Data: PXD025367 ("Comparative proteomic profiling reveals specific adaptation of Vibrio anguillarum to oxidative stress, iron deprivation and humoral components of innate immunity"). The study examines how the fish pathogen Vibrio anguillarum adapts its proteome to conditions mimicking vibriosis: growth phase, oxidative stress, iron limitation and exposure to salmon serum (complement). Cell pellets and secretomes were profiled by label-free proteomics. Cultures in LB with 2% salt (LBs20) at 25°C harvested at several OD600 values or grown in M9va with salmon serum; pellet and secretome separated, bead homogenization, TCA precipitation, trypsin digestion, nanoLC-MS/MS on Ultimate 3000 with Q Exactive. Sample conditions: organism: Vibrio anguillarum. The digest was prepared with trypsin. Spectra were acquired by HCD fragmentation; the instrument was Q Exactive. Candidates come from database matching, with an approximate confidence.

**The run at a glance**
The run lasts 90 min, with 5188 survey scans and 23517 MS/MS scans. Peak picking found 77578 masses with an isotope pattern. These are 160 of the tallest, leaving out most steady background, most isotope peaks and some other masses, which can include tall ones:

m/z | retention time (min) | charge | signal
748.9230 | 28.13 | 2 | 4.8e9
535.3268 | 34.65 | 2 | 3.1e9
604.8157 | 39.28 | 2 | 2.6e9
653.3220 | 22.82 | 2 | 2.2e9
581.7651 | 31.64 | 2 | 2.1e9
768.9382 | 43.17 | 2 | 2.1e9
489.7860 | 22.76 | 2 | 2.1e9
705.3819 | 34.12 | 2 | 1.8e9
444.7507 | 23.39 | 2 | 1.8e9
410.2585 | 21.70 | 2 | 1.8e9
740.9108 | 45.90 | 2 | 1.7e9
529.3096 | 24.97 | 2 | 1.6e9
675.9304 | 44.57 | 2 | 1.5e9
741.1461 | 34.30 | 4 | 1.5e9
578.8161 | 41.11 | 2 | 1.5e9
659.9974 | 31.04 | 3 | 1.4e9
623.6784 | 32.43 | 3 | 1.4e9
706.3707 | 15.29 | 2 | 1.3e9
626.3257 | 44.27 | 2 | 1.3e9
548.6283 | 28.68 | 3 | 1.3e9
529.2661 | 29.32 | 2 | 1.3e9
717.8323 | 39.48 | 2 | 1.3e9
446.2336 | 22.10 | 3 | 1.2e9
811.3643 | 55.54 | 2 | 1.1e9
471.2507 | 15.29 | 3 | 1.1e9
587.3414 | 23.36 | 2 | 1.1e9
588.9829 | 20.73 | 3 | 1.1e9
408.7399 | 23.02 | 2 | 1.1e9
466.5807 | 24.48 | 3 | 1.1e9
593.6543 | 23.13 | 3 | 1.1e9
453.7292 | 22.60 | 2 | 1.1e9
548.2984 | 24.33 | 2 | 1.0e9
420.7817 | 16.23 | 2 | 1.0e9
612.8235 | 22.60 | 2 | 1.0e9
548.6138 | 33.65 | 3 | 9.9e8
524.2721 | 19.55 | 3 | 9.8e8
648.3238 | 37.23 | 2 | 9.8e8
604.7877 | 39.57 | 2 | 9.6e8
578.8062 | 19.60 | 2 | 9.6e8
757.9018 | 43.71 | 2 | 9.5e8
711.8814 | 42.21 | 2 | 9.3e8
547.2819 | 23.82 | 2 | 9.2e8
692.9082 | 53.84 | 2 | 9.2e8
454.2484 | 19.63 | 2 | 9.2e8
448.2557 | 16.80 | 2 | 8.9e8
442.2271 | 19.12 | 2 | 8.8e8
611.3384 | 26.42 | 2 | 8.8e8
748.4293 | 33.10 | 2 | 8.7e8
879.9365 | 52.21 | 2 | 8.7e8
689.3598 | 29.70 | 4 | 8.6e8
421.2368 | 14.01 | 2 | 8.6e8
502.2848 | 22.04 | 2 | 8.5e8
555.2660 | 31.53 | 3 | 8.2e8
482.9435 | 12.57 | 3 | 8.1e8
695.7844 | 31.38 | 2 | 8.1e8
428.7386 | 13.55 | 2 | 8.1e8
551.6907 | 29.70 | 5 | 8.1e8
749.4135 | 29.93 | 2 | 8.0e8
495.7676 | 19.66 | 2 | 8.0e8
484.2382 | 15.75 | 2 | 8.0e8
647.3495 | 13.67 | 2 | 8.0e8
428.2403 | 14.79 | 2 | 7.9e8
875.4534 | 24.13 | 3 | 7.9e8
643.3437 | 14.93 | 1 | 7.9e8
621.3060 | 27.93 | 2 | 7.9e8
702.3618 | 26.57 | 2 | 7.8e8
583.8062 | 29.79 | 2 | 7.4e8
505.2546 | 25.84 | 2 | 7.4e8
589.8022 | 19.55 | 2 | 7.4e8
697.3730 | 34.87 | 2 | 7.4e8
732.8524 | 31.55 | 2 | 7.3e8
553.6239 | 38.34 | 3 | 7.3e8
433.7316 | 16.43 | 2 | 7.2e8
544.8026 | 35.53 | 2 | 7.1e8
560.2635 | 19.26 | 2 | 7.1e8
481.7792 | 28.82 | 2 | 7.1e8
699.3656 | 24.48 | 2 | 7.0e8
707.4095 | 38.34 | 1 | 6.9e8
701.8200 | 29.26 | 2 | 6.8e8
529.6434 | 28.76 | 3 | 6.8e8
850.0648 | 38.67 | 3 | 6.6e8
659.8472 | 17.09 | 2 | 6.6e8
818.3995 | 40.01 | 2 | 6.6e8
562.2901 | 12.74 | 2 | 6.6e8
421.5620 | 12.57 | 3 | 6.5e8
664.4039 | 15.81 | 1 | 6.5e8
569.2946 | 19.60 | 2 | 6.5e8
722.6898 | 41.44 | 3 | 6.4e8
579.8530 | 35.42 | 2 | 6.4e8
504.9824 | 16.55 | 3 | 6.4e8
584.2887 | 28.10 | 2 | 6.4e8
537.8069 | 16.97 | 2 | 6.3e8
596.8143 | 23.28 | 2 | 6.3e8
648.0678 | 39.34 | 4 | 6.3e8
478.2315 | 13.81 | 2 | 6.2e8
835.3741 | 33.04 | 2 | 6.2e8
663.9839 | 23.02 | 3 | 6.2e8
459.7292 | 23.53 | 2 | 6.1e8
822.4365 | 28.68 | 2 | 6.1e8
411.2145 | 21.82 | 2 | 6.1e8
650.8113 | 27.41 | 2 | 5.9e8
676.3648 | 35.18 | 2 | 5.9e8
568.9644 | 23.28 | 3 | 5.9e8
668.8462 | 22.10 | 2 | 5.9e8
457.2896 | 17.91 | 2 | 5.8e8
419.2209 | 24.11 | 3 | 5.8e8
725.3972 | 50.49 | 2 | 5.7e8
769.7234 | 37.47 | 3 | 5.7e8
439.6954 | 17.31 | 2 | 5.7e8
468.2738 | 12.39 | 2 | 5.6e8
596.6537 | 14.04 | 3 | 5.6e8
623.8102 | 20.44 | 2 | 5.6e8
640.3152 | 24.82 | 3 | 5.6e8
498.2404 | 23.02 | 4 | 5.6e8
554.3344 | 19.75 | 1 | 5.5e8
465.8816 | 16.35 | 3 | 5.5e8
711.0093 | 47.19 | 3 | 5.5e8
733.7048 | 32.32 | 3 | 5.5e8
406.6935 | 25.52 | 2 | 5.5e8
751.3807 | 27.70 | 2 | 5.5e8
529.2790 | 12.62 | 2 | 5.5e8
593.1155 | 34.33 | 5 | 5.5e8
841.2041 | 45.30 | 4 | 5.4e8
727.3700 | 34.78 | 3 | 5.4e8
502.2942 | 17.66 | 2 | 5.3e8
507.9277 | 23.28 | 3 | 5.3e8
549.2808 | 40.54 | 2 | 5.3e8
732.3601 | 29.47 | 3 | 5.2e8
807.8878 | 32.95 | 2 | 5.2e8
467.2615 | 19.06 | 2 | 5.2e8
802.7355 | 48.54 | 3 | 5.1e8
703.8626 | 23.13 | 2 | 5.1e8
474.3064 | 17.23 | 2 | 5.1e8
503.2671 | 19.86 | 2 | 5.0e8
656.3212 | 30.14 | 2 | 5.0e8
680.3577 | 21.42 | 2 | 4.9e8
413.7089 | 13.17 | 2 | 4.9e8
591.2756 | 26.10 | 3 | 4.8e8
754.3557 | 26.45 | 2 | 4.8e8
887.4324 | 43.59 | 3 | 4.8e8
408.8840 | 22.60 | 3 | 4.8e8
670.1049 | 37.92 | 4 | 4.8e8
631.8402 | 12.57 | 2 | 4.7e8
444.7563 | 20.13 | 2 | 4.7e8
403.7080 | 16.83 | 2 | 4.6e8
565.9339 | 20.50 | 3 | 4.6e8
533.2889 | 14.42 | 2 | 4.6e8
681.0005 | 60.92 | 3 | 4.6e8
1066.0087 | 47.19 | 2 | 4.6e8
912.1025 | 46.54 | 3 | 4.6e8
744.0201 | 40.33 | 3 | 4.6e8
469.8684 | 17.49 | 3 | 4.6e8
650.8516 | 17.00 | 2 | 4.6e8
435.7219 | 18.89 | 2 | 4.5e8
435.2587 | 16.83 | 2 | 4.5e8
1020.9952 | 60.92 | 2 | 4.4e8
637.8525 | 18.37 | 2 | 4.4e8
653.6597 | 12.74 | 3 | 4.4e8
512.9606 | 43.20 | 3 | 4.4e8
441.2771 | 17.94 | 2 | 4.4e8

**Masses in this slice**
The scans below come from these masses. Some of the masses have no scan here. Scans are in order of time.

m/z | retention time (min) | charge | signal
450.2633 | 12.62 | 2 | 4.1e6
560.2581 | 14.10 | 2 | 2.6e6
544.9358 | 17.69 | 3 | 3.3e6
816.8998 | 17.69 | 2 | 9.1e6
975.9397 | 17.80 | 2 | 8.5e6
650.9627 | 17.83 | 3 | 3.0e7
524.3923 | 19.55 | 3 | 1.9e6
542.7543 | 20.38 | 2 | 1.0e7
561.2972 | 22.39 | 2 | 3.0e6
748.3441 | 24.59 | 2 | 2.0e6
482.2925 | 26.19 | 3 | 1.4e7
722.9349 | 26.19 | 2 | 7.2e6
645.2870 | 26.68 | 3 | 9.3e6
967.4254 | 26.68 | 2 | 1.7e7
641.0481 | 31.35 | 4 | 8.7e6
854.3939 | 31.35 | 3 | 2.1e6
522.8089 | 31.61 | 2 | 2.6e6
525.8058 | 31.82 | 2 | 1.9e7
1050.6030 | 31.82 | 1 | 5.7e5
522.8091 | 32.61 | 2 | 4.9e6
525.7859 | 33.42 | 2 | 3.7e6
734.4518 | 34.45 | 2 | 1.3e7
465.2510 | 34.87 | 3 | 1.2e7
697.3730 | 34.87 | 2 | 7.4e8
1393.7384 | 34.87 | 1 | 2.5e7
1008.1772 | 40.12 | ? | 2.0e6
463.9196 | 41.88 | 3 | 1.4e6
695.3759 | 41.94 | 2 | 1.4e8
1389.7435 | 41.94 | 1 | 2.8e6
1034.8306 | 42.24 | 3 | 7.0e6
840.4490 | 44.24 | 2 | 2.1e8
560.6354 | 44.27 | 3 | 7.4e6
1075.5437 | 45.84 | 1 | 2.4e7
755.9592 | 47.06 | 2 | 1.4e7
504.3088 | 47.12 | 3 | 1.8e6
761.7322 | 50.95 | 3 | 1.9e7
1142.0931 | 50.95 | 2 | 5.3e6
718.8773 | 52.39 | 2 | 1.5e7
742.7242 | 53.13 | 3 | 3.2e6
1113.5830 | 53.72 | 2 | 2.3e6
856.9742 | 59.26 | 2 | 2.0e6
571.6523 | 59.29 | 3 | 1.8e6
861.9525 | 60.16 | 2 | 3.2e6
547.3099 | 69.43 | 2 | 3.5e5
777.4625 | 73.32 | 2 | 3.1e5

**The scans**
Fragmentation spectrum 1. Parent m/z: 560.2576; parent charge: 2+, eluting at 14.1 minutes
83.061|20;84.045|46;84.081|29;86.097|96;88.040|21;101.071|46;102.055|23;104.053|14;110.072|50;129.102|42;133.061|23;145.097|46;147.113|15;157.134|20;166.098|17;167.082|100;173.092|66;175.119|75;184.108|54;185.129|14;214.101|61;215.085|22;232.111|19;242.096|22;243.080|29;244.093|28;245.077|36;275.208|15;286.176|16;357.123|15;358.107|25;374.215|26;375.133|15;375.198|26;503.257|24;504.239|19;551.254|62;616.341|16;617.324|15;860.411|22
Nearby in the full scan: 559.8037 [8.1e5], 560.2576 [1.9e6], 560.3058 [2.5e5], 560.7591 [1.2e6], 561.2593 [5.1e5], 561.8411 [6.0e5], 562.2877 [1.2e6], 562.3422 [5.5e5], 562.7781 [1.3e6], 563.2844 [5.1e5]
Peak assignments: y1 +R = 175.119; y3 +AQ[+0.9840] = 375.198; y4 +E = 504.239; y5 +L = 617.324; y7 +DQ = 860.411; b3 +QMD = 375.133; b2-H2O = 242.096; b2-NH3 = 243.080; b3-H2O = 357.123; b3-NH3 = 358.107; a1 = 101.071; a2 = 232.111; prec-H2O++ = 551.254; imm. E-H2O = 84.045; imm. L/I = 86.097; imm. D = 88.040; imm. E = 102.055; imm. M = 104.053
Possible identities:
#1 QMDQLEAQ[+0.9840]R | 50%
#2 QMDQ[+0.9840]LEAQR | 45%

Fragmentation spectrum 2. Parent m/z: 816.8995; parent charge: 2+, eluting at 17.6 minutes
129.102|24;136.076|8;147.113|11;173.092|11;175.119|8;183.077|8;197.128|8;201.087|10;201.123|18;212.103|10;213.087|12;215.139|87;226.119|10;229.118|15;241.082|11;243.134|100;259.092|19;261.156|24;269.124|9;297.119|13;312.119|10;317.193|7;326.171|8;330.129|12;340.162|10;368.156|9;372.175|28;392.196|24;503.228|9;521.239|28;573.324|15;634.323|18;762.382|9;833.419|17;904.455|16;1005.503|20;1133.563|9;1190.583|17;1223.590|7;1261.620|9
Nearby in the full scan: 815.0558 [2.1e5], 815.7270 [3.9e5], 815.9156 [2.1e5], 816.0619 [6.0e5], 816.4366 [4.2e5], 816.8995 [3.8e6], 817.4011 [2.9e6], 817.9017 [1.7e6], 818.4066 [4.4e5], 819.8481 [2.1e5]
Peak assignments: y1 +K = 147.113; y2 +N = 261.156; y3 +M = 392.196; y4 +E = 521.239; y5 +I = 634.323; y6 +Q = 762.382; y7 +A = 833.419; y8 +A = 904.455; y9 +T = 1005.503; y11 +GA = 1133.563; y12 +G = 1190.583; y13 +A = 1261.620; b2 +LE = 243.134; b3 +E = 372.175; y1-H2O = 129.102; y4-H2O = 503.228; b13-H2O = 1223.590; a2 = 215.139; int(AT) = 173.092; int(EA-H2O) = 183.077; int(EA) = 201.087; int(EE-H2O) = 241.082; int(EE) = 259.092; int(EEA-H2O) = 312.119; int(EEA) = 330.129
Possible identities:
#1 LEEAGGATAAQIEMNK | 99%

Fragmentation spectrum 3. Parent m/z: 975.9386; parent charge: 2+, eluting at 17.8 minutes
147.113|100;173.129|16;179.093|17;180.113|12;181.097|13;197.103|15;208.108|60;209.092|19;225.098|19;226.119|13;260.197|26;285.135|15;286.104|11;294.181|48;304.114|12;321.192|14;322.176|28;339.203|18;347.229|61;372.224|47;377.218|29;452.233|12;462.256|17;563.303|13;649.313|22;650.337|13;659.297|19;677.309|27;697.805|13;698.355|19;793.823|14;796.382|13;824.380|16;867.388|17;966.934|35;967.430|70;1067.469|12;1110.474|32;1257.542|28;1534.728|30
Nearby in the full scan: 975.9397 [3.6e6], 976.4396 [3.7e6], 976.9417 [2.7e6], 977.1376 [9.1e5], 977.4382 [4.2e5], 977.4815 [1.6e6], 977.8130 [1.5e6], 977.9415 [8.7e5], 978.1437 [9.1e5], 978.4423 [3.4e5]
Peak assignments: y1 +K = 147.113; y2 +I = 260.197; y3 +S = 347.229; y4 +D = 462.256; y5 +T = 563.303; y6 +S = 650.337; y8 +GC[+57.0215] = 867.388; y11 +GGE = 1110.474; y12 +F = 1257.542; y13++ +H = 697.805; b2 +QP = 226.119; b3 +I = 339.203; b2-H2O = 208.108; b2-NH3 = 209.092; b3-H2O = 321.192; b3-NH3 = 322.176; b4-H2O = 452.233; b6-NH3 = 677.309; b7-NH3 = 824.380; b10-NH3 = 1067.469; b15-H2O++ = 793.823; prec-H2O++ = 966.934; prec-NH3++ = 967.430; int(SH-CO) = 197.103; int(SH) = 225.098; int(HF) = 285.135; int(STD-H2O) = 286.104; int(STD) = 304.114
Possible identities:
#1 QPIMSHFGGEGC[+57.0215]STDSIK | 99%

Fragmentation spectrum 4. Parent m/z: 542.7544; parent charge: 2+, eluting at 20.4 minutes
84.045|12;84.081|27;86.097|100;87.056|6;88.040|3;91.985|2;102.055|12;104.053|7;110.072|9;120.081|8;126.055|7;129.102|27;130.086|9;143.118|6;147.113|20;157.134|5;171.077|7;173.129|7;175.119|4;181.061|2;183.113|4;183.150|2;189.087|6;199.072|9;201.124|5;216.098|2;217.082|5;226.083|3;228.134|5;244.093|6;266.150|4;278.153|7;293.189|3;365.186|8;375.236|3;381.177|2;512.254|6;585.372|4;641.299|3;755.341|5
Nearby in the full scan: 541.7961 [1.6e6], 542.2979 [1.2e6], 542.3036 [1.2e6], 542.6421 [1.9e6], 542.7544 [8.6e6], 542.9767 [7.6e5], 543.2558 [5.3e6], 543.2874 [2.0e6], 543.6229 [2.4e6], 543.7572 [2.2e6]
Peak assignments: y1 +K = 147.113; y2 +M = 278.153; y3 +S = 365.186; y4 +F = 512.254; y5 +E = 641.299; y6 +N = 755.341; b2 +ES = 217.082; y1-H2O = 129.102; y1-NH3 = 130.086; b2-H2O = 199.072; a1 = 102.055; a2 = 189.087; int(SL-CO) = 173.129; int(SL-H2O) = 183.113; int(SL) = 201.124; int(NE-CO) = 216.098; int(NE-H2O) = 226.083; int(LN) = 228.134; int(NE) = 244.093; imm. E-H2O = 84.045; imm. K-NH3 = 84.081; imm. L/I = 86.097; imm. N = 87.056; imm. M = 104.053; imm. F = 120.081
Possible identities:
#1 ESLNEFSMK | 99%

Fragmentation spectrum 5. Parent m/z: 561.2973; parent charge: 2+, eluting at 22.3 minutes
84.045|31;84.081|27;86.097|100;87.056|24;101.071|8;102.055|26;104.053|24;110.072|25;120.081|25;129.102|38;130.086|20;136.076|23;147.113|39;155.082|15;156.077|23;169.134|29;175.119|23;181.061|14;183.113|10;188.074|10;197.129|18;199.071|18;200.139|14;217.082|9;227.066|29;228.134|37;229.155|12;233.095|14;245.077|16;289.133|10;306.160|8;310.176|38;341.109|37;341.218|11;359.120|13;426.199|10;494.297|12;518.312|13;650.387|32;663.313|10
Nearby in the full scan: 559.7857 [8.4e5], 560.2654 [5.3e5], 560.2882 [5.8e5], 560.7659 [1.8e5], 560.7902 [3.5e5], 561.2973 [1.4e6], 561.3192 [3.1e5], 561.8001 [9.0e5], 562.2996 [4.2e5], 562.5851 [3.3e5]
Peak assignments: y1 +K = 147.113; y2 +Y = 310.176; y4 +AL = 494.297; y6 +GV = 650.387; b2 +ED = 245.077; b3 +N = 359.120; y1-H2O = 129.102; y1-NH3 = 130.086; b2-H2O = 227.066; b3-H2O = 341.109; a1 = 102.055; a2 = 217.082; int(NI-CO) = 200.139; int(NI) = 228.134; int(IGVA) = 341.218; imm. E-H2O = 84.045; imm. K-NH3 = 84.081; imm. L/I = 86.097; imm. N = 87.056; imm. Y = 136.076
Possible identities:
#1 EDNIGVALYK | 99%

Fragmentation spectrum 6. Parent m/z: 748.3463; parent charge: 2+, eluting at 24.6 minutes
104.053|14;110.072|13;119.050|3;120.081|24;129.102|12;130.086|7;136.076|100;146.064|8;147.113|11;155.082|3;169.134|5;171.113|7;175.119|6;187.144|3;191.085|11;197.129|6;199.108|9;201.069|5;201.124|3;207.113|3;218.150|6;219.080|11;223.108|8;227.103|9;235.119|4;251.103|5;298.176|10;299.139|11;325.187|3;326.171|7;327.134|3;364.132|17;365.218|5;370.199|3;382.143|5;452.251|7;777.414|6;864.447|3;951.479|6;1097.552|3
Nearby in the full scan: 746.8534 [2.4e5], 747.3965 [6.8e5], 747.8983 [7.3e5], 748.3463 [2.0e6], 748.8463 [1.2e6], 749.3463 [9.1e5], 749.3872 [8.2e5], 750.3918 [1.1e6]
Peak assignments: y1 +K = 147.113; y2 +A = 218.150; y3 +F = 365.218; y4 +S = 452.251; y7 +PEV = 777.414; y8 +S = 864.447; y9 +S = 951.479; b2 +MS = 219.080; b3 +Y = 382.143; y1-H2O = 129.102; y1-NH3 = 130.086; y2-NH3 = 201.124; b2-H2O = 201.069; b3-H2O = 364.132; a2 = 191.085; int(PE-CO) = 199.108; int(SY-CO) = 223.108; int(PE) = 227.103; int(SY) = 251.103; int(YY-CO) = 299.139; int(PEV) = 326.171; int(YY) = 327.134; imm. M = 104.053; imm. F = 120.081; imm. Y = 136.076
Possible identities:
#1 MSYYSSPEVSFAK | 99%

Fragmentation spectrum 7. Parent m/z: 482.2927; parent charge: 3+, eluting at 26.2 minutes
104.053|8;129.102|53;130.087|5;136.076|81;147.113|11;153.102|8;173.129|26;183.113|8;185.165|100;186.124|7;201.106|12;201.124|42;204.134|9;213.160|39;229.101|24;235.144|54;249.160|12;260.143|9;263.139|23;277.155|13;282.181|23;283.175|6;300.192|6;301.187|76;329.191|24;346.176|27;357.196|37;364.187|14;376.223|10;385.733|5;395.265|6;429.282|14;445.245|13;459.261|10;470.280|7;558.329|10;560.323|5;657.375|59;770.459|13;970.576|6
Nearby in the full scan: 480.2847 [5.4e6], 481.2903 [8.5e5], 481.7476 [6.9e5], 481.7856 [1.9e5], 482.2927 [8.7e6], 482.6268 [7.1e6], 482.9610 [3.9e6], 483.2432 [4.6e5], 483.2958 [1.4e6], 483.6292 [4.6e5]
Peak assignments: y1 +K = 147.113; y2 +G = 204.134; y3 +P = 301.187; y4 +K = 429.282; y5 +M = 560.323; y6 +P = 657.375; y6++ = 329.191; y7 +I = 770.459; y7++ = 385.733; y9 +TV = 970.576; b2 +VL = 213.160; b3 +Y = 376.223; y1-H2O = 129.102; y1-NH3 = 130.087; y2-H2O = 186.124; y3-H2O = 283.175; b5-H2O = 558.329; a2 = 185.165; int(VT-CO) = 173.129; int(VT-H2O) = 183.113; int(PM-CO) = 201.106; int(VT) = 201.124; int(PM) = 229.101; int(YV-CO) = 235.144; int(LY-CO) = 249.160; int(MK) = 260.143; int(YV) = 263.139; int(LY) = 277.155; int(VTV-H2O) = 282.181; int(VTV) = 300.192; int(YVT-H2O) = 346.176; int(PMK) = 357.196; int(YVT) = 364.187; int(IPMK) = 470.280; imm. M = 104.053; imm. Y = 136.076
Possible identities:
#1 VLYVTVIPMKPGK | 99%

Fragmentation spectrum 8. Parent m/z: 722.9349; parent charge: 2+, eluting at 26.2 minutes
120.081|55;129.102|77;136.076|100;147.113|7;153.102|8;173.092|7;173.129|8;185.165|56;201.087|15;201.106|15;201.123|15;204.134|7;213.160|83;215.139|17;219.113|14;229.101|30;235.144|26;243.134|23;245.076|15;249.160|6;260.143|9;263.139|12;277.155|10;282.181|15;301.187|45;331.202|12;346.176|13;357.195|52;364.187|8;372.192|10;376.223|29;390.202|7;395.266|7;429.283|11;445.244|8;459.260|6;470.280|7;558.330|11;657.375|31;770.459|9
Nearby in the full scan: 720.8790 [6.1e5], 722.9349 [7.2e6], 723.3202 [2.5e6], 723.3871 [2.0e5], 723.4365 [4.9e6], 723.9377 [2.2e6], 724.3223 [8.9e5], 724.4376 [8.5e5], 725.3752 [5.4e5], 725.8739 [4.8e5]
The same neutral mass as scan 7, at another charge and at about the same time. Recurring here: that scan's b2, b3, y1, y2, y3, y4, y6 and y7.
Peak assignments: y1 +K = 147.113; y2 +G = 204.134; y3 +P = 301.187; y4 +K = 429.283; y6 +PM = 657.375; y7 +I = 770.459; b2 +VL = 213.160; b3 +Y = 376.223; y1-H2O = 129.102; b5-H2O = 558.330; a2 = 185.165; int(VT-CO) = 173.129; int(PM-CO) = 201.106; int(VT) = 201.123; int(PM) = 229.101; int(YV-CO) = 235.144; int(LY-CO) = 249.160; int(MK) = 260.143; int(YV) = 263.139; int(LY) = 277.155; int(YVT-H2O) = 346.176; int(PMK) = 357.195; int(YVT) = 364.187; int(IPMK) = 470.280; imm. Y = 136.076
Possible identities:
#1 VLYVTVIPMKPGK | 99%

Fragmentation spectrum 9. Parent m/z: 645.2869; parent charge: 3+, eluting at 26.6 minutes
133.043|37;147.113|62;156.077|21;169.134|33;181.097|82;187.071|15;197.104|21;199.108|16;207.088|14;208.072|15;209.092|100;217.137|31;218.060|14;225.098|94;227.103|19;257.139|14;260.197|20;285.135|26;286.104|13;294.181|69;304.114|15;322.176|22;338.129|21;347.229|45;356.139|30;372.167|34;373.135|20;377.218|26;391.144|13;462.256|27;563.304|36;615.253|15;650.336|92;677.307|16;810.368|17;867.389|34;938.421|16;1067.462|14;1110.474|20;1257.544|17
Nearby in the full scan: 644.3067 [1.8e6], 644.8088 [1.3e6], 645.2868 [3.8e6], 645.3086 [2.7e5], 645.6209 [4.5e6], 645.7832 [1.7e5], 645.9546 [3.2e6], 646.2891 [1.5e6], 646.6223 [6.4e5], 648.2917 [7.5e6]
Relative to scan 3, this peptide measures about 17.02 Da lighter. The peaks in common include scan 3's y2, y3, y4, y5, y6, y8, y11 and y12. Moved by the same mass: that scan's b2 to 209.092, b3 to 322.176.
Peak assignments: y1 +K = 147.113; y2 +I = 260.197; y3 +S = 347.229; y4 +D = 462.256; y5 +T = 563.304; y6 +S = 650.336; y7 +C[+57.0215] = 810.368; y8 +G = 867.389; y11 +GGE = 1110.474; y12 +F = 1257.544; b2 +[-17.0265]-QP = 209.092; b3 +I = 322.176; b6 +MSH = 677.307; b9 +FGG = 938.421; b10 +E = 1067.462; a2 = 181.097; a3 = 294.181; int(GE) = 187.071; int(SH-CO) = 197.104; int(SH-H2O) = 207.088; int(GC[+57.0215]) = 218.060; int(SH) = 225.098; int(HF-CO) = 257.139; int(HF) = 285.135; int(STD-H2O) = 286.104; int(STD) = 304.114; int(MSH-H2O) = 338.129; int(MSH) = 356.139; int(SHF) = 372.167; int(STDS) = 391.144; imm. C(cam) = 133.043
Possible identities:
#1 [-17.0265]-QPIMSHFGGEGC[+57.0215]STDSIK | 99%

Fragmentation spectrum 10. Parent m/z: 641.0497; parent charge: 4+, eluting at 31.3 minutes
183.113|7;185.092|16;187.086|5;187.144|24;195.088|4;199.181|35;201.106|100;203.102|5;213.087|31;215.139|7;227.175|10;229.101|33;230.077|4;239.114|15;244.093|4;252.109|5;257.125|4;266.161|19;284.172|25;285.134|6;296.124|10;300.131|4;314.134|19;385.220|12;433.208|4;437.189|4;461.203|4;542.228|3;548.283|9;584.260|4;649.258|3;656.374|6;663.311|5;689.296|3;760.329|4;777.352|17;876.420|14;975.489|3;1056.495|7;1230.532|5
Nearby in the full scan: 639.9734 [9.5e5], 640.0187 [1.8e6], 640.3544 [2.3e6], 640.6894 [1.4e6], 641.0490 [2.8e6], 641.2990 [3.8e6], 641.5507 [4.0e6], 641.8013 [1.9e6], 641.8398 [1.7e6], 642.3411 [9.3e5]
Peak assignments: y2 +HK = 284.172; y3 +T = 385.220; y4 +Y = 548.283; y5 +D = 663.311; y6 +N = 777.352; y7 +V = 876.420; y8 +V = 975.489; b2 +PM = 229.101; b5 +PDT = 542.228; b6 +F = 689.296; y2-H2O = 266.161; y6-NH3 = 760.329; a2 = 201.106; int(PD-CO) = 185.092; int(PD) = 213.087; int(ND) = 230.077; int(TH) = 239.114; int(HN) = 252.109; int(QQ) = 257.125; int(FH) = 285.134; int(PDT-H2O) = 296.124; int(NGQ) = 300.131; int(PDT) = 314.134; int(HNGQ) = 437.189; int(PDTF) = 461.203
Possible identities:
#1 PMPDTFWFHNGQQVVNDYTHK | 99%

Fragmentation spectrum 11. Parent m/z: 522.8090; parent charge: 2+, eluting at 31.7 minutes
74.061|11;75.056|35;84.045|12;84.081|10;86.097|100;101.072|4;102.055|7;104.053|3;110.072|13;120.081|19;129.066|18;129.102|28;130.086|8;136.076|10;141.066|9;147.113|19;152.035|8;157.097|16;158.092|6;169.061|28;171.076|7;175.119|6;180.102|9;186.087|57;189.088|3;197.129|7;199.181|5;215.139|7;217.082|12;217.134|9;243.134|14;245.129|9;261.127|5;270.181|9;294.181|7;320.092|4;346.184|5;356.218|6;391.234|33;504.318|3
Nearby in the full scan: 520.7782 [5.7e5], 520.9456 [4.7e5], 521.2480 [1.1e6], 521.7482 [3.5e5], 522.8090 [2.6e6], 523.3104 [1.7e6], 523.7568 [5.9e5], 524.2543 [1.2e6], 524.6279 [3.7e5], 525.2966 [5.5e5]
Peak assignments: y1 +K = 147.113; y2 +F = 294.181; y3 +P = 391.234; y4 +L = 504.318; b2 +GQ = 186.087; y1-H2O = 129.102; y1-NH3 = 130.086; b2-NH3 = 169.061; a2 = 158.092; int(IE-CO) = 215.139; int(PF-CO) = 217.134; int(IE) = 243.134; int(PF) = 245.129; int(IEI) = 356.218; imm. E-H2O = 84.045; imm. K-NH3 = 84.081; imm. L/I = 86.097; imm. Q = 101.072; imm. E = 102.055; imm. F = 120.081
Possible identities:
#1 GQIEILPFK | 50%
#2 GQIEIIPFK | 50%

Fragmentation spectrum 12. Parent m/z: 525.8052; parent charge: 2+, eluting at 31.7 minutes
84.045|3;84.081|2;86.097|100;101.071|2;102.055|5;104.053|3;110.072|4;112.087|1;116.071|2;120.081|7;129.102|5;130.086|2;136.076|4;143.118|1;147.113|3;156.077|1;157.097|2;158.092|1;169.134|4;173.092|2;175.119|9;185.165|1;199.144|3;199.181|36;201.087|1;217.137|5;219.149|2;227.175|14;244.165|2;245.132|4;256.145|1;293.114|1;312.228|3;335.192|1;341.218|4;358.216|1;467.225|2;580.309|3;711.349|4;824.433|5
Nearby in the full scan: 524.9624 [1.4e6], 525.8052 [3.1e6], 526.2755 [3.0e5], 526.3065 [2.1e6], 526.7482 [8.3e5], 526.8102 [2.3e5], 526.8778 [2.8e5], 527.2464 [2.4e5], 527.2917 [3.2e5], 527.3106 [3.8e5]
Peak assignments: y1 +R = 175.119; y3 +YE = 467.225; y4 +L = 580.309; y5 +M = 711.349; y6 +I = 824.433; b2 +II = 227.175; y1-NH3 = 158.092; a2 = 199.181; int(IM-CO) = 217.137; int(IM) = 245.132; int(YE) = 293.114; int(IIM) = 358.216; imm. E-H2O = 84.045; imm. L/I = 86.097; imm. E = 102.055; imm. M = 104.053; imm. R-NH3 = 112.087; imm. Y = 136.076
Possible identities:
#1 IIIMLYER | 99%

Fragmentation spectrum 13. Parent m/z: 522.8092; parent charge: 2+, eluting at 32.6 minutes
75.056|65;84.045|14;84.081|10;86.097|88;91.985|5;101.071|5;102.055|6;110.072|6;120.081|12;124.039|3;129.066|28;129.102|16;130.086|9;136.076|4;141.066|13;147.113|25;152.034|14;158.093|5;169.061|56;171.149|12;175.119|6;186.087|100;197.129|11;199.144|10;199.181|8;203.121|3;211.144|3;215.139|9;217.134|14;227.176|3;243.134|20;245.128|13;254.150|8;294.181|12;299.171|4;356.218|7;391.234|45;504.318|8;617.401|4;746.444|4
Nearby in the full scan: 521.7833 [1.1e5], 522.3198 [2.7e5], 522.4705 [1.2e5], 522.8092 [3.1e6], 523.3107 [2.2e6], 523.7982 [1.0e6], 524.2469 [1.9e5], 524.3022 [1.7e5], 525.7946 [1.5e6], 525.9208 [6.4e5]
Peak assignments: y1 +K = 147.113; y2 +F = 294.181; y3 +P = 391.234; y4 +L = 504.318; y5 +I = 617.401; y6 +E = 746.444; b2 +GQ = 186.087; b3 +I = 299.171; y1-H2O = 129.102; y1-NH3 = 130.086; b2-NH3 = 169.061; a2 = 158.093; int(IL-CO) = 199.181; int(LP) = 211.144; int(IE-CO) = 215.139; int(PF-CO) = 217.134; int(IL) = 227.176; int(IE) = 243.134; int(PF) = 245.128; int(IEI) = 356.218; imm. E-H2O = 84.045; imm. K-NH3 = 84.081; imm. L/I = 86.097; imm. Q = 101.071; imm. E = 102.055; imm. F = 120.081
Possible identities:
#1 GQIEILPFK | 50%
#2 GQIEIIPFK | 50%

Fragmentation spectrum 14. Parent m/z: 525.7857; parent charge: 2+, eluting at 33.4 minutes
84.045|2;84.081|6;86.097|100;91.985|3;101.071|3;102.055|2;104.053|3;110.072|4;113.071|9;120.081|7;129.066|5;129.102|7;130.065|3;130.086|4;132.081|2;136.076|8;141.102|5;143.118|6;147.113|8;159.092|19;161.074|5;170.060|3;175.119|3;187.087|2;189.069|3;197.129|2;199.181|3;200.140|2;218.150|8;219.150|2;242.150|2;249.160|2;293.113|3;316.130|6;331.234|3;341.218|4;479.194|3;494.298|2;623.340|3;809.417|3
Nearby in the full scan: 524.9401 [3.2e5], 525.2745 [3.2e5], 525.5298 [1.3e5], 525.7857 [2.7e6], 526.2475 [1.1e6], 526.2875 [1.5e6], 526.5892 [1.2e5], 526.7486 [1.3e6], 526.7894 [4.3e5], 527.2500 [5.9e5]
Peak assignments: y1 +K = 147.113; y2 +A = 218.150; y3 +I = 331.234; y4 +Y = 494.298; y5 +E = 623.340; y6 +W = 809.417; b2 +AG = 129.066; b3 +L = 242.150; y1-H2O = 129.102; y1-NH3 = 130.086; y2-H2O = 200.140; a2 = 101.071; int(EY) = 293.113; int(WE) = 316.130; int(WEY) = 479.194; imm. E-H2O = 84.045; imm. K-NH3 = 84.081; imm. L/I = 86.097; imm. E = 102.055; imm. Y = 136.076; imm. W = 159.092
Possible identities:
#1 AGLWEYIAK | 99%

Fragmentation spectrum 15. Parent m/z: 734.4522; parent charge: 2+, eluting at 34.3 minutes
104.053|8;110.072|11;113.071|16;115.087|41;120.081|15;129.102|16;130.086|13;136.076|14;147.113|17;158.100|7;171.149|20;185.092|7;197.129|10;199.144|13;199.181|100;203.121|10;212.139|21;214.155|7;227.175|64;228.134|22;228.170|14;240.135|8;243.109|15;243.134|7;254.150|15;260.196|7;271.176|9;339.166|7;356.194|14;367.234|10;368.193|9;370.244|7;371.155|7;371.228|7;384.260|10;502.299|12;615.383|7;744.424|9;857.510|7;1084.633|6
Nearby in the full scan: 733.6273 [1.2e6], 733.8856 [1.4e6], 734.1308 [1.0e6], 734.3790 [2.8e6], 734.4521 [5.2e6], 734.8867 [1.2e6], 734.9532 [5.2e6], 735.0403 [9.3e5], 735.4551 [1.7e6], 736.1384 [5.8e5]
Peak assignments: y1 +K = 147.113; y2 +I = 260.196; y4 +NQ = 502.299; y5 +L = 615.383; y6 +E = 744.424; y7 +L = 857.510; y9 +VQ = 1084.633; b2 +IL = 227.175; y1-H2O = 129.102; y1-NH3 = 130.086; y3-H2O = 370.244; y3-NH3 = 371.228; a2 = 199.181; int(VQ) = 228.134; int(NQ) = 243.109; int(LE) = 243.134; int(LNQ) = 356.194
Possible identities:
#1 ILRVQLELNQIK with an M+1 precursor | 65%
#2 ILRVQ[+0.9840]LELNQIK | 25%

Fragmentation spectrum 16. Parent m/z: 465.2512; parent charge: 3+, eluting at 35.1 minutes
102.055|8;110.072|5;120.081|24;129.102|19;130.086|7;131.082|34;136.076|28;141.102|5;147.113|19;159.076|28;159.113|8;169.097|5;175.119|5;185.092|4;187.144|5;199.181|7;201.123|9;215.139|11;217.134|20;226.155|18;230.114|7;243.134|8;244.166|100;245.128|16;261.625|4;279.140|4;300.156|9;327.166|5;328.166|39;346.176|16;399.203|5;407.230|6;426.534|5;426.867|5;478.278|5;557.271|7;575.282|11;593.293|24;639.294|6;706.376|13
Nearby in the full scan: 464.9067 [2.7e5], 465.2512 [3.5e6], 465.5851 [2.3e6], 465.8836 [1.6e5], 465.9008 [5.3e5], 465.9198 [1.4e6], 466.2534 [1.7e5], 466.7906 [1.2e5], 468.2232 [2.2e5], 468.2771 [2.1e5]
Peak assignments: y1 +K = 147.113; y2 +P = 244.166; y3 +Y = 407.230; y5 +EG = 593.293; y6 +I = 706.376; b2 +SA = 159.076; b3 +A = 230.114; b4 +P = 327.166; b6 +FT = 575.282; y1-H2O = 129.102; y1-NH3 = 130.086; y2-H2O = 226.155; b6-H2O = 557.271; a2 = 131.082; int(AP-CO) = 141.102; int(AP) = 169.097; int(TL-CO) = 187.144; int(TL) = 215.139; int(PF-CO) = 217.134; int(IE) = 243.134; int(PF) = 245.128; int(IEG) = 300.156; int(PFT-H2O) = 328.166; int(PFT) = 346.176; imm. E = 102.055; imm. F = 120.081; imm. Y = 136.076
Possible identities:
#1 SAAPFTLIEGYPK | 99%

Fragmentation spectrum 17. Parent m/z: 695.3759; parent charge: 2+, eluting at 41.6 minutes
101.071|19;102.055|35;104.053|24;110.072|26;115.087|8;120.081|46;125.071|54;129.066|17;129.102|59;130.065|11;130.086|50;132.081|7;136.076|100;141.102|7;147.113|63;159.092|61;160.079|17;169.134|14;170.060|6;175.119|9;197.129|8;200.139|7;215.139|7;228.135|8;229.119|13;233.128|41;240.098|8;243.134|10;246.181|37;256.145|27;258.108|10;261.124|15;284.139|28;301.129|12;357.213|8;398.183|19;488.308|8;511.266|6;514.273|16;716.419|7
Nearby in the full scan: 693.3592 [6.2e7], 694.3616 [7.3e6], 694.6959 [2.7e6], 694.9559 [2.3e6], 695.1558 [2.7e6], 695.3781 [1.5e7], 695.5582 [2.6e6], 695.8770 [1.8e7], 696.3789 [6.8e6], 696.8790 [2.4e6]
Peak assignments: y1 +K = 147.113; y2 +V = 246.181; y4 +IE = 488.308; y6 +VE = 716.419; b2 +YP = 261.124; y1-H2O = 129.102; y1-NH3 = 130.086; y3-H2O = 357.213; a2 = 233.128; int(NI-CO) = 200.139; int(EI-CO) = 215.139; int(NI) = 228.135; int(VE) = 229.119; int(EI) = 243.134; int(PW-CO) = 256.145; int(PW) = 284.139; int(WN) = 301.129; int(PWN) = 398.183; int(PWNI) = 511.266; imm. E = 102.055; imm. Y = 136.076; imm. W = 159.092
Possible identities:
#1 YPWNIVEIEVK | 99%

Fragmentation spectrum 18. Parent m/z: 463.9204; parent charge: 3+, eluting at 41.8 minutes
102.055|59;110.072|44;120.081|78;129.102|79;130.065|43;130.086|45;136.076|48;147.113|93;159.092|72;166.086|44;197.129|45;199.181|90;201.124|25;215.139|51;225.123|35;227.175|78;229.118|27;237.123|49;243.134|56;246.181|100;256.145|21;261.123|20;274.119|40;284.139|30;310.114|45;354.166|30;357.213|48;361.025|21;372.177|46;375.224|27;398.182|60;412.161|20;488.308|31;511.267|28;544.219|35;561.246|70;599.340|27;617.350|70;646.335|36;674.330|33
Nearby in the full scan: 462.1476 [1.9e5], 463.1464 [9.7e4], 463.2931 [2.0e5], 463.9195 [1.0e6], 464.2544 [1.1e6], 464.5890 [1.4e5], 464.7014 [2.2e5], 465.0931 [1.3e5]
Same neutral mass as scan 17, at another charge and at about the same time. The peaks in common include that scan's b2, y1, y2 and y4.
Peak assignments: y1 +K = 147.113; y2 +V = 246.181; y3 +E = 375.224; y4 +I = 488.308; y5 +E = 617.350; b2 +YP = 261.123; b4 +WN = 561.246; b5 +I = 674.330; y1-H2O = 129.102; y1-NH3 = 130.086; y3-H2O = 357.213; y5-H2O = 599.340; b4-NH3 = 544.219; a5 = 646.335; int(EIE-H2O) = 354.166; int(EIE) = 372.177; int(PWN) = 398.182; int(PWNI) = 511.267; imm. E = 102.055; imm. Y = 136.076; imm. W = 159.092
Possible identities:
#1 YPWNIVEIEVK | 99%

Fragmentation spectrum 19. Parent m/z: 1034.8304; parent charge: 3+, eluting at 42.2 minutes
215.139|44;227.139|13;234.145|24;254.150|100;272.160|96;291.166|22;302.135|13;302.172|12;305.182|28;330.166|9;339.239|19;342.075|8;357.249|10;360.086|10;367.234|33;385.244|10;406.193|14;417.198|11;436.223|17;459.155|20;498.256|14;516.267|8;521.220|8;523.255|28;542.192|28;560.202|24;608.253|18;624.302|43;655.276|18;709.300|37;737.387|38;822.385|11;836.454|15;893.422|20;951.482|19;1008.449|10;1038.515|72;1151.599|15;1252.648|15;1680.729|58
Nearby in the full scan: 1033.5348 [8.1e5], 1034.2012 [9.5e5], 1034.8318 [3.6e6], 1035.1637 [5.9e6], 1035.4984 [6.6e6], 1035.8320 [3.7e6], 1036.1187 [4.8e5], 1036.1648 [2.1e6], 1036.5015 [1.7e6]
Peak assignments: b3 +AVT = 272.160; b4 +I = 385.244; b3-H2O = 254.150; b4-H2O = 367.234; a4 = 357.249; int(SDV) = 302.135; int(TIS) = 302.172; int(TISD) = 417.198
Possible identities:
#1 AVTISDVITSMASKYHGLAKEC[+57.0215]C[+57.0215]VDGMR with an M+3 precursor | 50%

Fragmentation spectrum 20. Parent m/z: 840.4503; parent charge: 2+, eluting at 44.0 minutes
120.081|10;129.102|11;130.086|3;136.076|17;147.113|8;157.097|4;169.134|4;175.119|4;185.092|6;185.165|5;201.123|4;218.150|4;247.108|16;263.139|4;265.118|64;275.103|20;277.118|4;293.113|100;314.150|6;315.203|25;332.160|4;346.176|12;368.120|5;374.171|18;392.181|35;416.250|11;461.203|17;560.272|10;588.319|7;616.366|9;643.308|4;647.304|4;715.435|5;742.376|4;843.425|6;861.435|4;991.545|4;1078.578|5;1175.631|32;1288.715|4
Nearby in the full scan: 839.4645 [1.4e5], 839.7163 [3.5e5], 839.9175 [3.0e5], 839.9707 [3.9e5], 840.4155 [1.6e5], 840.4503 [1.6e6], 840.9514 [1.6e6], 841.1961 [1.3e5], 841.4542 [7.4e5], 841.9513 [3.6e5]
Peak assignments: y1 +K = 147.113; y2 +A = 218.150; y3 +P = 315.203; y4 +T = 416.250; y6 +SL = 616.366; y7 +V = 715.435; y9 +FE = 991.545; y10 +S = 1078.578; y11 +P = 1175.631; y11++ = 588.319; y12 +L = 1288.715; b2 +EY = 293.113; b3 +V = 392.181; y1-H2O = 129.102; y1-NH3 = 130.086; y2-NH3 = 201.123; b2-H2O = 275.103; b3-H2O = 374.171; a2 = 265.118; int(PS-CO) = 157.097; int(PS) = 185.092; int(YV) = 263.139; int(FE) = 277.118; int(PSF-H2O) = 314.150; int(PSF) = 332.160; int(PSFE) = 461.203; int(PSFEV) = 560.272; int(PSFEVS) = 647.304; imm. F = 120.081; imm. Y = 136.076
Possible identities:
#1 EYVLPSFEVSLTPAK | 99%

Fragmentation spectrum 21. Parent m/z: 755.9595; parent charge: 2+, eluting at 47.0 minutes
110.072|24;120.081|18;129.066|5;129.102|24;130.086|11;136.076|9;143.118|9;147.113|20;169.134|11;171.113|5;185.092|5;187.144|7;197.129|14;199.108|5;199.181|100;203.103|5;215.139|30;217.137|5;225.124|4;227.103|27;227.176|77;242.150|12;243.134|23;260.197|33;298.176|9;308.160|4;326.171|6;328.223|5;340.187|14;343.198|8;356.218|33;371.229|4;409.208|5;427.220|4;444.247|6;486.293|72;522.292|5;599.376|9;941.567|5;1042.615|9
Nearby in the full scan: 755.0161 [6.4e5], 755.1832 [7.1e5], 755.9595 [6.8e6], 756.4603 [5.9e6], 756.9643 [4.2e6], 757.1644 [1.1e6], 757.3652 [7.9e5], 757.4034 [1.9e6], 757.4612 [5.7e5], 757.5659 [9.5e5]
Peak assignments: y1 +K = 147.113; y2 +I = 260.197; y4 +PE = 486.293; y5 +I = 599.376; y8 +TLQ = 941.567; y9 +T = 1042.615; b2 +LL = 227.176; b3 +E = 356.218; y1-H2O = 129.102; y1-NH3 = 130.086; y3-H2O = 371.229; a2 = 199.181; a3 = 328.223; int(TT-H2O) = 185.092; int(IT-CO) = 187.144; int(IT-H2O) = 197.129; int(PE-CO) = 199.108; int(TT) = 203.103; int(IT) = 215.139; int(LE-H2O) = 225.124; int(PE) = 227.103; int(LQ) = 242.150; int(LE) = 243.134; int(IPE) = 340.187; int(TLQ) = 343.198; int(TTLQ) = 444.247
Possible identities:
#1 LLEITTLQIPEIK | 99%

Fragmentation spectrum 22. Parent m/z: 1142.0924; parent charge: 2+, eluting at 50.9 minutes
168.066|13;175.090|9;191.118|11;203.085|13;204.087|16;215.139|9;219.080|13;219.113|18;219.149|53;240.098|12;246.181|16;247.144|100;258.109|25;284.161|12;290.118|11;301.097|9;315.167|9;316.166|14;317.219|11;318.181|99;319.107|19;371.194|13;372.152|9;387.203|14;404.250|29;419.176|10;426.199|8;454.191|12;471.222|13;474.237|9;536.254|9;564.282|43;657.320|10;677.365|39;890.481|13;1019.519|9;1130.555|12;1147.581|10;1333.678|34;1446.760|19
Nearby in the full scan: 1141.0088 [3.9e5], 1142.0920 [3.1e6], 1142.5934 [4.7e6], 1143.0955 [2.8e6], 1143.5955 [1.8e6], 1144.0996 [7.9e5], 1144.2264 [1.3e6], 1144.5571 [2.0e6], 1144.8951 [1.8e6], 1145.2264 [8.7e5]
Peak assignments: y2 +VK = 246.181; y3 +A = 317.219; y4 +S = 404.250; y5 +C[+57.0215] = 564.282; y6 +L = 677.365; y8 +NV = 890.481; y9 +E = 1019.519; y10 +Q = 1147.581; y12 +SV = 1333.678; y13 +I = 1446.760; b2 +VF = 247.144; b3 +A = 318.181; b5 +MS = 536.254; y10-NH3 = 1130.555; a2 = 219.149; int(AM-CO) = 175.090; int(FA-CO) = 191.118; int(AM) = 203.085; int(TL) = 215.139; int(MS) = 219.080; int(FA) = 219.113; int(QE-H2O) = 240.098; int(QE) = 258.109; int(AMS) = 290.118; int(C[+57.0215]SA-H2O) = 301.097; int(SVQ) = 315.167; int(C[+57.0215]SA) = 319.107; int(QEN) = 372.152; int(VQEN) = 471.222
Possible identities:
#1 VFAMSSTLISVQENVLC[+57.0215]SAVK | 99%

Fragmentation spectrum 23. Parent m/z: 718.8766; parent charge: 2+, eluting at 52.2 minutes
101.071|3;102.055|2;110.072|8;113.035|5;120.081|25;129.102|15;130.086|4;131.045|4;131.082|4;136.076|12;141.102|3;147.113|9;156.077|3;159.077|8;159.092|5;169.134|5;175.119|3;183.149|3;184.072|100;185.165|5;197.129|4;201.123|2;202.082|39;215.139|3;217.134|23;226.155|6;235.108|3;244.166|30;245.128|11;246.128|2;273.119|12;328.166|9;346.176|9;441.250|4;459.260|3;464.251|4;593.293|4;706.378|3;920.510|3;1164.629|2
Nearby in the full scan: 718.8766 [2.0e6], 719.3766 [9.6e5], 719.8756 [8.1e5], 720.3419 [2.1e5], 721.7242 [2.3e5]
Relative to scan 16, this peptide measures about 43.01 Da heavier. Shared peaks include that scan's y1, y2, y5 and y6. Moved by the same mass: scan 16's b2 to 202.082, b3 to 273.119.
Peak assignments: y1 +K = 147.113; y2 +P = 244.166; y4 +GY = 464.251; y5 +E = 593.293; y6 +I = 706.378; y8 +TL = 920.510; y10 +PF = 1164.629; b1 +[+43.0058]-S = 131.045; b2 +A = 202.082; b3 +A = 273.119; y1-H2O = 129.102; y1-NH3 = 130.086; y2-H2O = 226.155; b2-H2O = 184.072; int(TL-H2O) = 197.129; int(TL) = 215.139; int(PF-CO) = 217.134; int(PF) = 245.128; int(PFT-H2O) = 328.166; int(PFT) = 346.176; int(PFTL) = 459.260; imm. E = 102.055; imm. F = 120.081; imm. Y = 136.076
Possible identities:
#1 [+43.0058]-SAAPFTLIEGYPK | 90%

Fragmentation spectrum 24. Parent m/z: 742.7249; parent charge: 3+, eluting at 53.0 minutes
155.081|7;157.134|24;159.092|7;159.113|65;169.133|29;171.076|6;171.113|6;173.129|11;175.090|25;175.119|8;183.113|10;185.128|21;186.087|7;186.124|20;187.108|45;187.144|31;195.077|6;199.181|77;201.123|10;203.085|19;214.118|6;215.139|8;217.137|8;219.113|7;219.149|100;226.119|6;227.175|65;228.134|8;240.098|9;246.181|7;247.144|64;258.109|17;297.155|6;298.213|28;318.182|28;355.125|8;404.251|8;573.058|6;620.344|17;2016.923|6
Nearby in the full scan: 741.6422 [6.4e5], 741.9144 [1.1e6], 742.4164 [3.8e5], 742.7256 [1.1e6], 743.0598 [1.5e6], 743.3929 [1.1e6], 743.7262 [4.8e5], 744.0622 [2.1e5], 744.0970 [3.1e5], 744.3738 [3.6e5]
Compared with scan 22, this peptide measures about 57.02 Da lighter. The peaks in common include that scan's b2, b3, y2 and y4. Shifted by that mass: that scan's y6 to 620.344.
Peak assignments: y2 +VK = 246.181; y3++ +A = 159.113; y4 +S = 404.251; y6 +LC = 620.344; b2 +VF = 247.144; b3 +A = 318.182; a2 = 219.149
Possible identities:
#1 VFAMSSTLISVQENVLCSAVK | 85%

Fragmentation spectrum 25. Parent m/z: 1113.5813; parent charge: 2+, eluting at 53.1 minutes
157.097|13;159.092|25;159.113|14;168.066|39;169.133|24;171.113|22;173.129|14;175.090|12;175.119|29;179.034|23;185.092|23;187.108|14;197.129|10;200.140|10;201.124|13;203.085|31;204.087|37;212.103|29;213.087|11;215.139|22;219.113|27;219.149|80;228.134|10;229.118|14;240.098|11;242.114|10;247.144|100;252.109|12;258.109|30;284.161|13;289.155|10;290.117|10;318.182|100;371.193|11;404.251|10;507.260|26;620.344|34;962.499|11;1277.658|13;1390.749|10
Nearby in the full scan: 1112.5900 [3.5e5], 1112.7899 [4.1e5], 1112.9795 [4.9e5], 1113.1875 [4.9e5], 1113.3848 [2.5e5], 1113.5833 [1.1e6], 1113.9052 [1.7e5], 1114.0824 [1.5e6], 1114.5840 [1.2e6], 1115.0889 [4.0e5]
The same neutral mass as scan 24, in a different charge state and at about the same time. Recurring here: that scan's b2, b3, y4 and y6.
Peak assignments: y4 = 404.251; y5 +C = 507.260; y6 +L = 620.344; y9 +ENV = 962.499; b2 +VF = 247.144; b3 +A = 318.182; a2 = 219.149; int(AMS) = 290.117
Possible identities:
#1 VFAMSSTLISVQENVLCSAVK | 90%

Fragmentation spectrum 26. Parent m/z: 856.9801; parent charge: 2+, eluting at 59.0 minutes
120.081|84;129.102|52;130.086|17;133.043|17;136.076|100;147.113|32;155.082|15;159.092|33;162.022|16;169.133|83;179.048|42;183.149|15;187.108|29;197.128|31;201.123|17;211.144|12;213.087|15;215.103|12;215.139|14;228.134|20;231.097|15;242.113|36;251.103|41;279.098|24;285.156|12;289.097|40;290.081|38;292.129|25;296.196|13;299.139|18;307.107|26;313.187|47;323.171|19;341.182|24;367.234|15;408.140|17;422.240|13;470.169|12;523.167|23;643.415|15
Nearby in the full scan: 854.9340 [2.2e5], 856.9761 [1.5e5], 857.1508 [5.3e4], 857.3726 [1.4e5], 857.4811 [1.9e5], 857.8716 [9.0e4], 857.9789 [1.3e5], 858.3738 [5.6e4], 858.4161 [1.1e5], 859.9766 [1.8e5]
Peak assignments: y1 +K = 147.113; y6 = 643.415; b3 +SGP = 242.113; b4 +V = 341.182; y1-H2O = 129.102; y1-NH3 = 130.086; b4-H2O = 323.171; b5-H2O = 422.240; a4 = 313.187; imm. W = 159.092
Possible identities:
#1 SGPVVAMIWEGLNIVK | 55%

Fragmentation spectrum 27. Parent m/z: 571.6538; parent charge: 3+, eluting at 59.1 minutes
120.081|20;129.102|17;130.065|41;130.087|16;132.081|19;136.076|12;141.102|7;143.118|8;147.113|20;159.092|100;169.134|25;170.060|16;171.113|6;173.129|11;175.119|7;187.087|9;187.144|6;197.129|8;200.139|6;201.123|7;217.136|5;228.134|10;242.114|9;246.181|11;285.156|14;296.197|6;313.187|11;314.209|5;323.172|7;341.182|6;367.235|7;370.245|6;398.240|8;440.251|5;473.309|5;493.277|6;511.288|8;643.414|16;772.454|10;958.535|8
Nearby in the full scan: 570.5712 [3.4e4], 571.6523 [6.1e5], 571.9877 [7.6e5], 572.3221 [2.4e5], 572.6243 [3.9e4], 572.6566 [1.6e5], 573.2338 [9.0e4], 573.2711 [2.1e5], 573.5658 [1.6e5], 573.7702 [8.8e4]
Peak assignments: y1 +K = 147.113; y2 +V = 246.181; y4 +NI = 473.309; y6 +GL = 643.414; y7 +E = 772.454; y8 +W = 958.535; b3 +SGP = 242.114; b4 +V = 341.182; b5 +V = 440.251; b6 +A = 511.288; y1-H2O = 129.102; y1-NH3 = 130.087; b4-H2O = 323.172; b6-H2O = 493.277; a4 = 313.187; int(VA-CO) = 143.118; int(PV-CO) = 169.134; int(VA) = 171.113; int(PV) = 197.129; int(LN-CO) = 200.139; int(LN) = 228.134; int(GLN) = 285.156; int(PVV) = 296.197; int(PVVA) = 367.235; int(GLNI) = 398.240; imm. W = 159.092
Possible identities:
#1 SGPVVAMIWEGLNIVK | 99%

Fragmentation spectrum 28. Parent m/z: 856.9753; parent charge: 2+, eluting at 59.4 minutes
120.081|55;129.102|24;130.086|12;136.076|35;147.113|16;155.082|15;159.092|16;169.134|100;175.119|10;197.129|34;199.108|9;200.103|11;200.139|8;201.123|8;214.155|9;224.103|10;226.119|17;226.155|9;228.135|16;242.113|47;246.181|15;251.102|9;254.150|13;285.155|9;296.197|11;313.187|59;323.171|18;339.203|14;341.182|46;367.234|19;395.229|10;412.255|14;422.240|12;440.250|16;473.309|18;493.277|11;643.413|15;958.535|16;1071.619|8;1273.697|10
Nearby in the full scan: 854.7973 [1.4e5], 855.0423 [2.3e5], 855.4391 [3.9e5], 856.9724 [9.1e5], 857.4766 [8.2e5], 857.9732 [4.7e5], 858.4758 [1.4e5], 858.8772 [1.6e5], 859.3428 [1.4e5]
The same neutral mass as scan 27, in a different charge state and at about the same time. Recurring here: scan 27's b3, b4, b5, y1, y2, y4, y6 and y8.
Peak assignments: y1 +K = 147.113; y2 +V = 246.181; y4 +NI = 473.309; y6 +GL = 643.413; y8 +WE = 958.535; y9 +I = 1071.619; y11 +AM = 1273.697; b3 +SGP = 242.113; b4 +V = 341.182; b5 +V = 440.250; y1-H2O = 129.102; y1-NH3 = 130.086; b3-H2O = 224.103; b4-H2O = 323.171; b5-H2O = 422.240; b6-H2O = 493.277; a4 = 313.187; a5 = 412.255; int(GPV) = 254.150; int(GLN) = 285.155; int(PVV) = 296.197; int(PVVA) = 367.234; imm. W = 159.092
Possible identities:
#1 SGPVVAMIWEGLNIVK | 99%

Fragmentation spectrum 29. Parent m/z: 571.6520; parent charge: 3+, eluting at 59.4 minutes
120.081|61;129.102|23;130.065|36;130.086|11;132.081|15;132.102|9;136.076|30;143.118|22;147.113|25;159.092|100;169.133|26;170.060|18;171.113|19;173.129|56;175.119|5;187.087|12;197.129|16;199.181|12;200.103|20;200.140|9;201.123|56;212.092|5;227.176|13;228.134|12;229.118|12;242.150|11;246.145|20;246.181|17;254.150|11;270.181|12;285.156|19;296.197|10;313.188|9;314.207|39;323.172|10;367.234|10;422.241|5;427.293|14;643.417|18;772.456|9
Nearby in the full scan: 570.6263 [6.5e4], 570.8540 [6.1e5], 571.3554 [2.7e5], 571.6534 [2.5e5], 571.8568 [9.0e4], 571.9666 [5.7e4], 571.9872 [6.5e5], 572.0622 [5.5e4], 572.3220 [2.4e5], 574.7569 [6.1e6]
The same neutral mass as scan 28, at another charge and at about the same time. Shared peaks include scan 28's y1, y2 and y6.
Peak assignments: y1 +K = 147.113; y2 +V = 246.181; y6 = 643.417; y7 +E = 772.456; y1-H2O = 129.102; y1-NH3 = 130.086; b4-H2O = 323.172; b5-H2O = 422.241; int(GPV) = 254.150; int(VVA) = 270.181; int(GLN) = 285.156; int(PVV) = 296.197; int(PVVA) = 367.234; imm. W = 159.092
Possible identities:
#1 SGPVVAMIWEGLNIVK | 90%

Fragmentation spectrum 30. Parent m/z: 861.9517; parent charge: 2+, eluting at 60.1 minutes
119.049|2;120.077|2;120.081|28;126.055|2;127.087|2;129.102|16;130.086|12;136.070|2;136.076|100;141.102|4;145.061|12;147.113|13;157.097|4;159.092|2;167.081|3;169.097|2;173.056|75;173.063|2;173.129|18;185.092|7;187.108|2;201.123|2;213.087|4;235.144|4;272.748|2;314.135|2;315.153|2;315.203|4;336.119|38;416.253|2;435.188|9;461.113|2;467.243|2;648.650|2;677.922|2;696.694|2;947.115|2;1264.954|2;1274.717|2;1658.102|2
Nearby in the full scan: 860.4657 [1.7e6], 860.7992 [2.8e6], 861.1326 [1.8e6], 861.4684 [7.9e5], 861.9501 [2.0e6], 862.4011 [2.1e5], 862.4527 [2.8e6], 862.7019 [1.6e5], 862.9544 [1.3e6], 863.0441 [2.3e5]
Peak assignments: y1 +K = 147.113; y3 +PA = 315.203; y4 +T = 416.253; b1 +[+43.0058]-E = 173.056; b2 +Y = 336.119; b3 +V = 435.188; y1-H2O = 129.102; y1-NH3 = 130.086; y2-NH3 = 201.123; a1 = 145.061; int(PA-CO) = 141.102; int(PS-CO) = 157.097; int(PS-H2O) = 167.081; int(PA) = 169.097; int(PS) = 185.092; int(VS) = 187.108; imm. F = 120.081; imm. Y = 136.076
Possible identities:
#1 [+43.0058]-EYVLPSFEVSLTPAK | 40%

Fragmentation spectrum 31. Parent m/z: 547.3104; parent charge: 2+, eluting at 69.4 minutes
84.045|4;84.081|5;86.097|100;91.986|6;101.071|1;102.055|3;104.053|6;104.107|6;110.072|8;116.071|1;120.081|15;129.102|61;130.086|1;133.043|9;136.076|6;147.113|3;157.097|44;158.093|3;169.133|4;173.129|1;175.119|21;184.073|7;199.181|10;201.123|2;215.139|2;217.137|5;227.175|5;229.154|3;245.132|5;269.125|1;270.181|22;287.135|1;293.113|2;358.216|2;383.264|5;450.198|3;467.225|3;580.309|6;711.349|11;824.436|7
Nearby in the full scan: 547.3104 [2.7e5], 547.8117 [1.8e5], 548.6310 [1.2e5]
Compared with scan 12, the neutral mass is about 43.01 Da heavier. Shared peaks include scan 12's y1, y3, y4, y5 and y6. Moved by the same mass: scan 12's b2 to 270.181.
Peak assignments: y1 +R = 175.119; y3 +YE = 467.225; y4 +L = 580.309; y5 +M = 711.349; y6 +I = 824.436; b1 +[+43.0058]-I = 157.097; b2 +I = 270.181; b3 +I = 383.264; y1-NH3 = 158.093; y2-NH3 = 287.135; y3-NH3 = 450.198; a1 = 129.102; int(II-CO) = 199.181; int(IM-CO) = 217.137; int(II) = 227.175; int(IM) = 245.132; int(YE) = 293.113; int(IIM) = 358.216; imm. E-H2O = 84.045; imm. L/I = 86.097; imm. E = 102.055; imm. M = 104.053; imm. Y = 136.076
Possible identities:
#1 [+43.0058]-IIIMLYER | 90%

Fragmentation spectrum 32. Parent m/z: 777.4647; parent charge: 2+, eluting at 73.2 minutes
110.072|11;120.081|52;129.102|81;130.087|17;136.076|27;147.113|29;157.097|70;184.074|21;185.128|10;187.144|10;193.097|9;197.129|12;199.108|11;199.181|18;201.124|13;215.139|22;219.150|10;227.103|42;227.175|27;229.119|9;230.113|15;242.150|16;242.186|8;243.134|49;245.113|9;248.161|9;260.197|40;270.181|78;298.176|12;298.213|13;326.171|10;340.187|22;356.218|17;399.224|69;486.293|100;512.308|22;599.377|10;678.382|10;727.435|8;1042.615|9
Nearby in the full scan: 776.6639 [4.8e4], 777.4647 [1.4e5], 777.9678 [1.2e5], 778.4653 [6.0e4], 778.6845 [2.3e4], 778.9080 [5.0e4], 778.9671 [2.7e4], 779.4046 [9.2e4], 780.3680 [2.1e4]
Compared with scan 21, this peptide measures about 43.01 Da heavier. Recurring here: that scan's y1, y2, y4, y5 and y9. Moved by the same mass: that scan's b2 to 270.181, b3 to 399.224.
Peak assignments: y1 +K = 147.113; y2 +I = 260.197; y4 +PE = 486.293; y5 +I = 599.377; y6 +Q = 727.435; y9 +TTL = 1042.615; b1 +[+43.0058]-L = 157.097; b2 +L = 270.181; b3 +E = 399.224; b4 +I = 512.308; y1-NH3 = 130.087; a1 = 129.102; a2 = 242.186; int(IT-CO) = 187.144; int(IT-H2O) = 197.129; int(PE-CO) = 199.108; int(IT) = 215.139; int(PE) = 227.103; int(LQ) = 242.150; int(LE) = 243.134; int(IPE) = 340.187; int(LEI) = 356.218
Possible identities:
#1 [+43.0058]-LLEITTLQIPEIK | 90%

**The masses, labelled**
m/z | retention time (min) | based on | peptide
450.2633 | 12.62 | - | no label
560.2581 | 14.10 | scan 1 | QMDQLEAQ[+0.9840]R (site uncertain)
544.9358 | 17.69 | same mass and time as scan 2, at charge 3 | LEEAGGATAAQIEMNK
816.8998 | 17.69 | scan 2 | LEEAGGATAAQIEMNK
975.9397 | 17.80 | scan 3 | QPIMSHFGGEGC[+57.0215]STDSIK
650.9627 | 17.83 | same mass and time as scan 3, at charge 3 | QPIMSHFGGEGC[+57.0215]STDSIK
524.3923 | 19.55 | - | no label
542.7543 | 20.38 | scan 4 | ESLNEFSMK
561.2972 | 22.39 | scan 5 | EDNIGVALYK
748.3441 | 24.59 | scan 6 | MSYYSSPEVSFAK
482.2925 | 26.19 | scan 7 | VLYVTVIPMKPGK
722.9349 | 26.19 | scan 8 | VLYVTVIPMKPGK
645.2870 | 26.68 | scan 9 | [-17.0265]-QPIMSHFGGEGC[+57.0215]STDSIK
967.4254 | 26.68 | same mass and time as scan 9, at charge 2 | [-17.0265]-QPIMSHFGGEGC[+57.0215]STDSIK
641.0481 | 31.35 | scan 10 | PMPDTFWFHNGQQVVNDYTHK
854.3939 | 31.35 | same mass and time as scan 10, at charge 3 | PMPDTFWFHNGQQVVNDYTHK
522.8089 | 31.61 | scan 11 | GQIEILPFK (I or L uncertain)
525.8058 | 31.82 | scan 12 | IIIMLYER
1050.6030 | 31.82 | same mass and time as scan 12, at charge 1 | IIIMLYER
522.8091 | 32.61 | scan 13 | GQIEILPFK (I or L uncertain)
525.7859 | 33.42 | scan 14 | AGLWEYIAK
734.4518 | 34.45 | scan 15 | ILRVQLELNQIK with an M+1 precursor (uncertain)
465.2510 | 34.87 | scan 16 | SAAPFTLIEGYPK
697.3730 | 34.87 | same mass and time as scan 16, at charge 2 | SAAPFTLIEGYPK
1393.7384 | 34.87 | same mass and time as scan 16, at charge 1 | SAAPFTLIEGYPK
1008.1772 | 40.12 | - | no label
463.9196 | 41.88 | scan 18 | YPWNIVEIEVK
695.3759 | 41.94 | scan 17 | YPWNIVEIEVK
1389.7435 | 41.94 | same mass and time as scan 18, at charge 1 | YPWNIVEIEVK
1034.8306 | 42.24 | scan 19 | AVTISDVITSMASKYHGLAKEC[+57.0215]C[+57.0215]VDGMR with an M+3 precursor (only a guess)
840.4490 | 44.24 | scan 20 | EYVLPSFEVSLTPAK
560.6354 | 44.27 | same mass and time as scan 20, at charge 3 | EYVLPSFEVSLTPAK
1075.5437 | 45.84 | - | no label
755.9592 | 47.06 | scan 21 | LLEITTLQIPEIK
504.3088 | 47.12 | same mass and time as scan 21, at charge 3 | LLEITTLQIPEIK
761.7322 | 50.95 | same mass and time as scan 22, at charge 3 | VFAMSSTLISVQENVLC[+57.0215]SAVK
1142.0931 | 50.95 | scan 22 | VFAMSSTLISVQENVLC[+57.0215]SAVK
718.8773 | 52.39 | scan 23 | [+43.0058]-SAAPFTLIEGYPK
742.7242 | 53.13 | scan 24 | VFAMSSTLISVQENVLCSAVK
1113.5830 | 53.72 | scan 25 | VFAMSSTLISVQENVLCSAVK
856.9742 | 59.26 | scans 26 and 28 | SGPVVAMIWEGLNIVK
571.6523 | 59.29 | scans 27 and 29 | SGPVVAMIWEGLNIVK
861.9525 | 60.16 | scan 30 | [+43.0058]-EYVLPSFEVSLTPAK (only a guess)
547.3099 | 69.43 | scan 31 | [+43.0058]-IIIMLYER
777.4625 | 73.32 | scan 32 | [+43.0058]-LLEITTLQIPEIK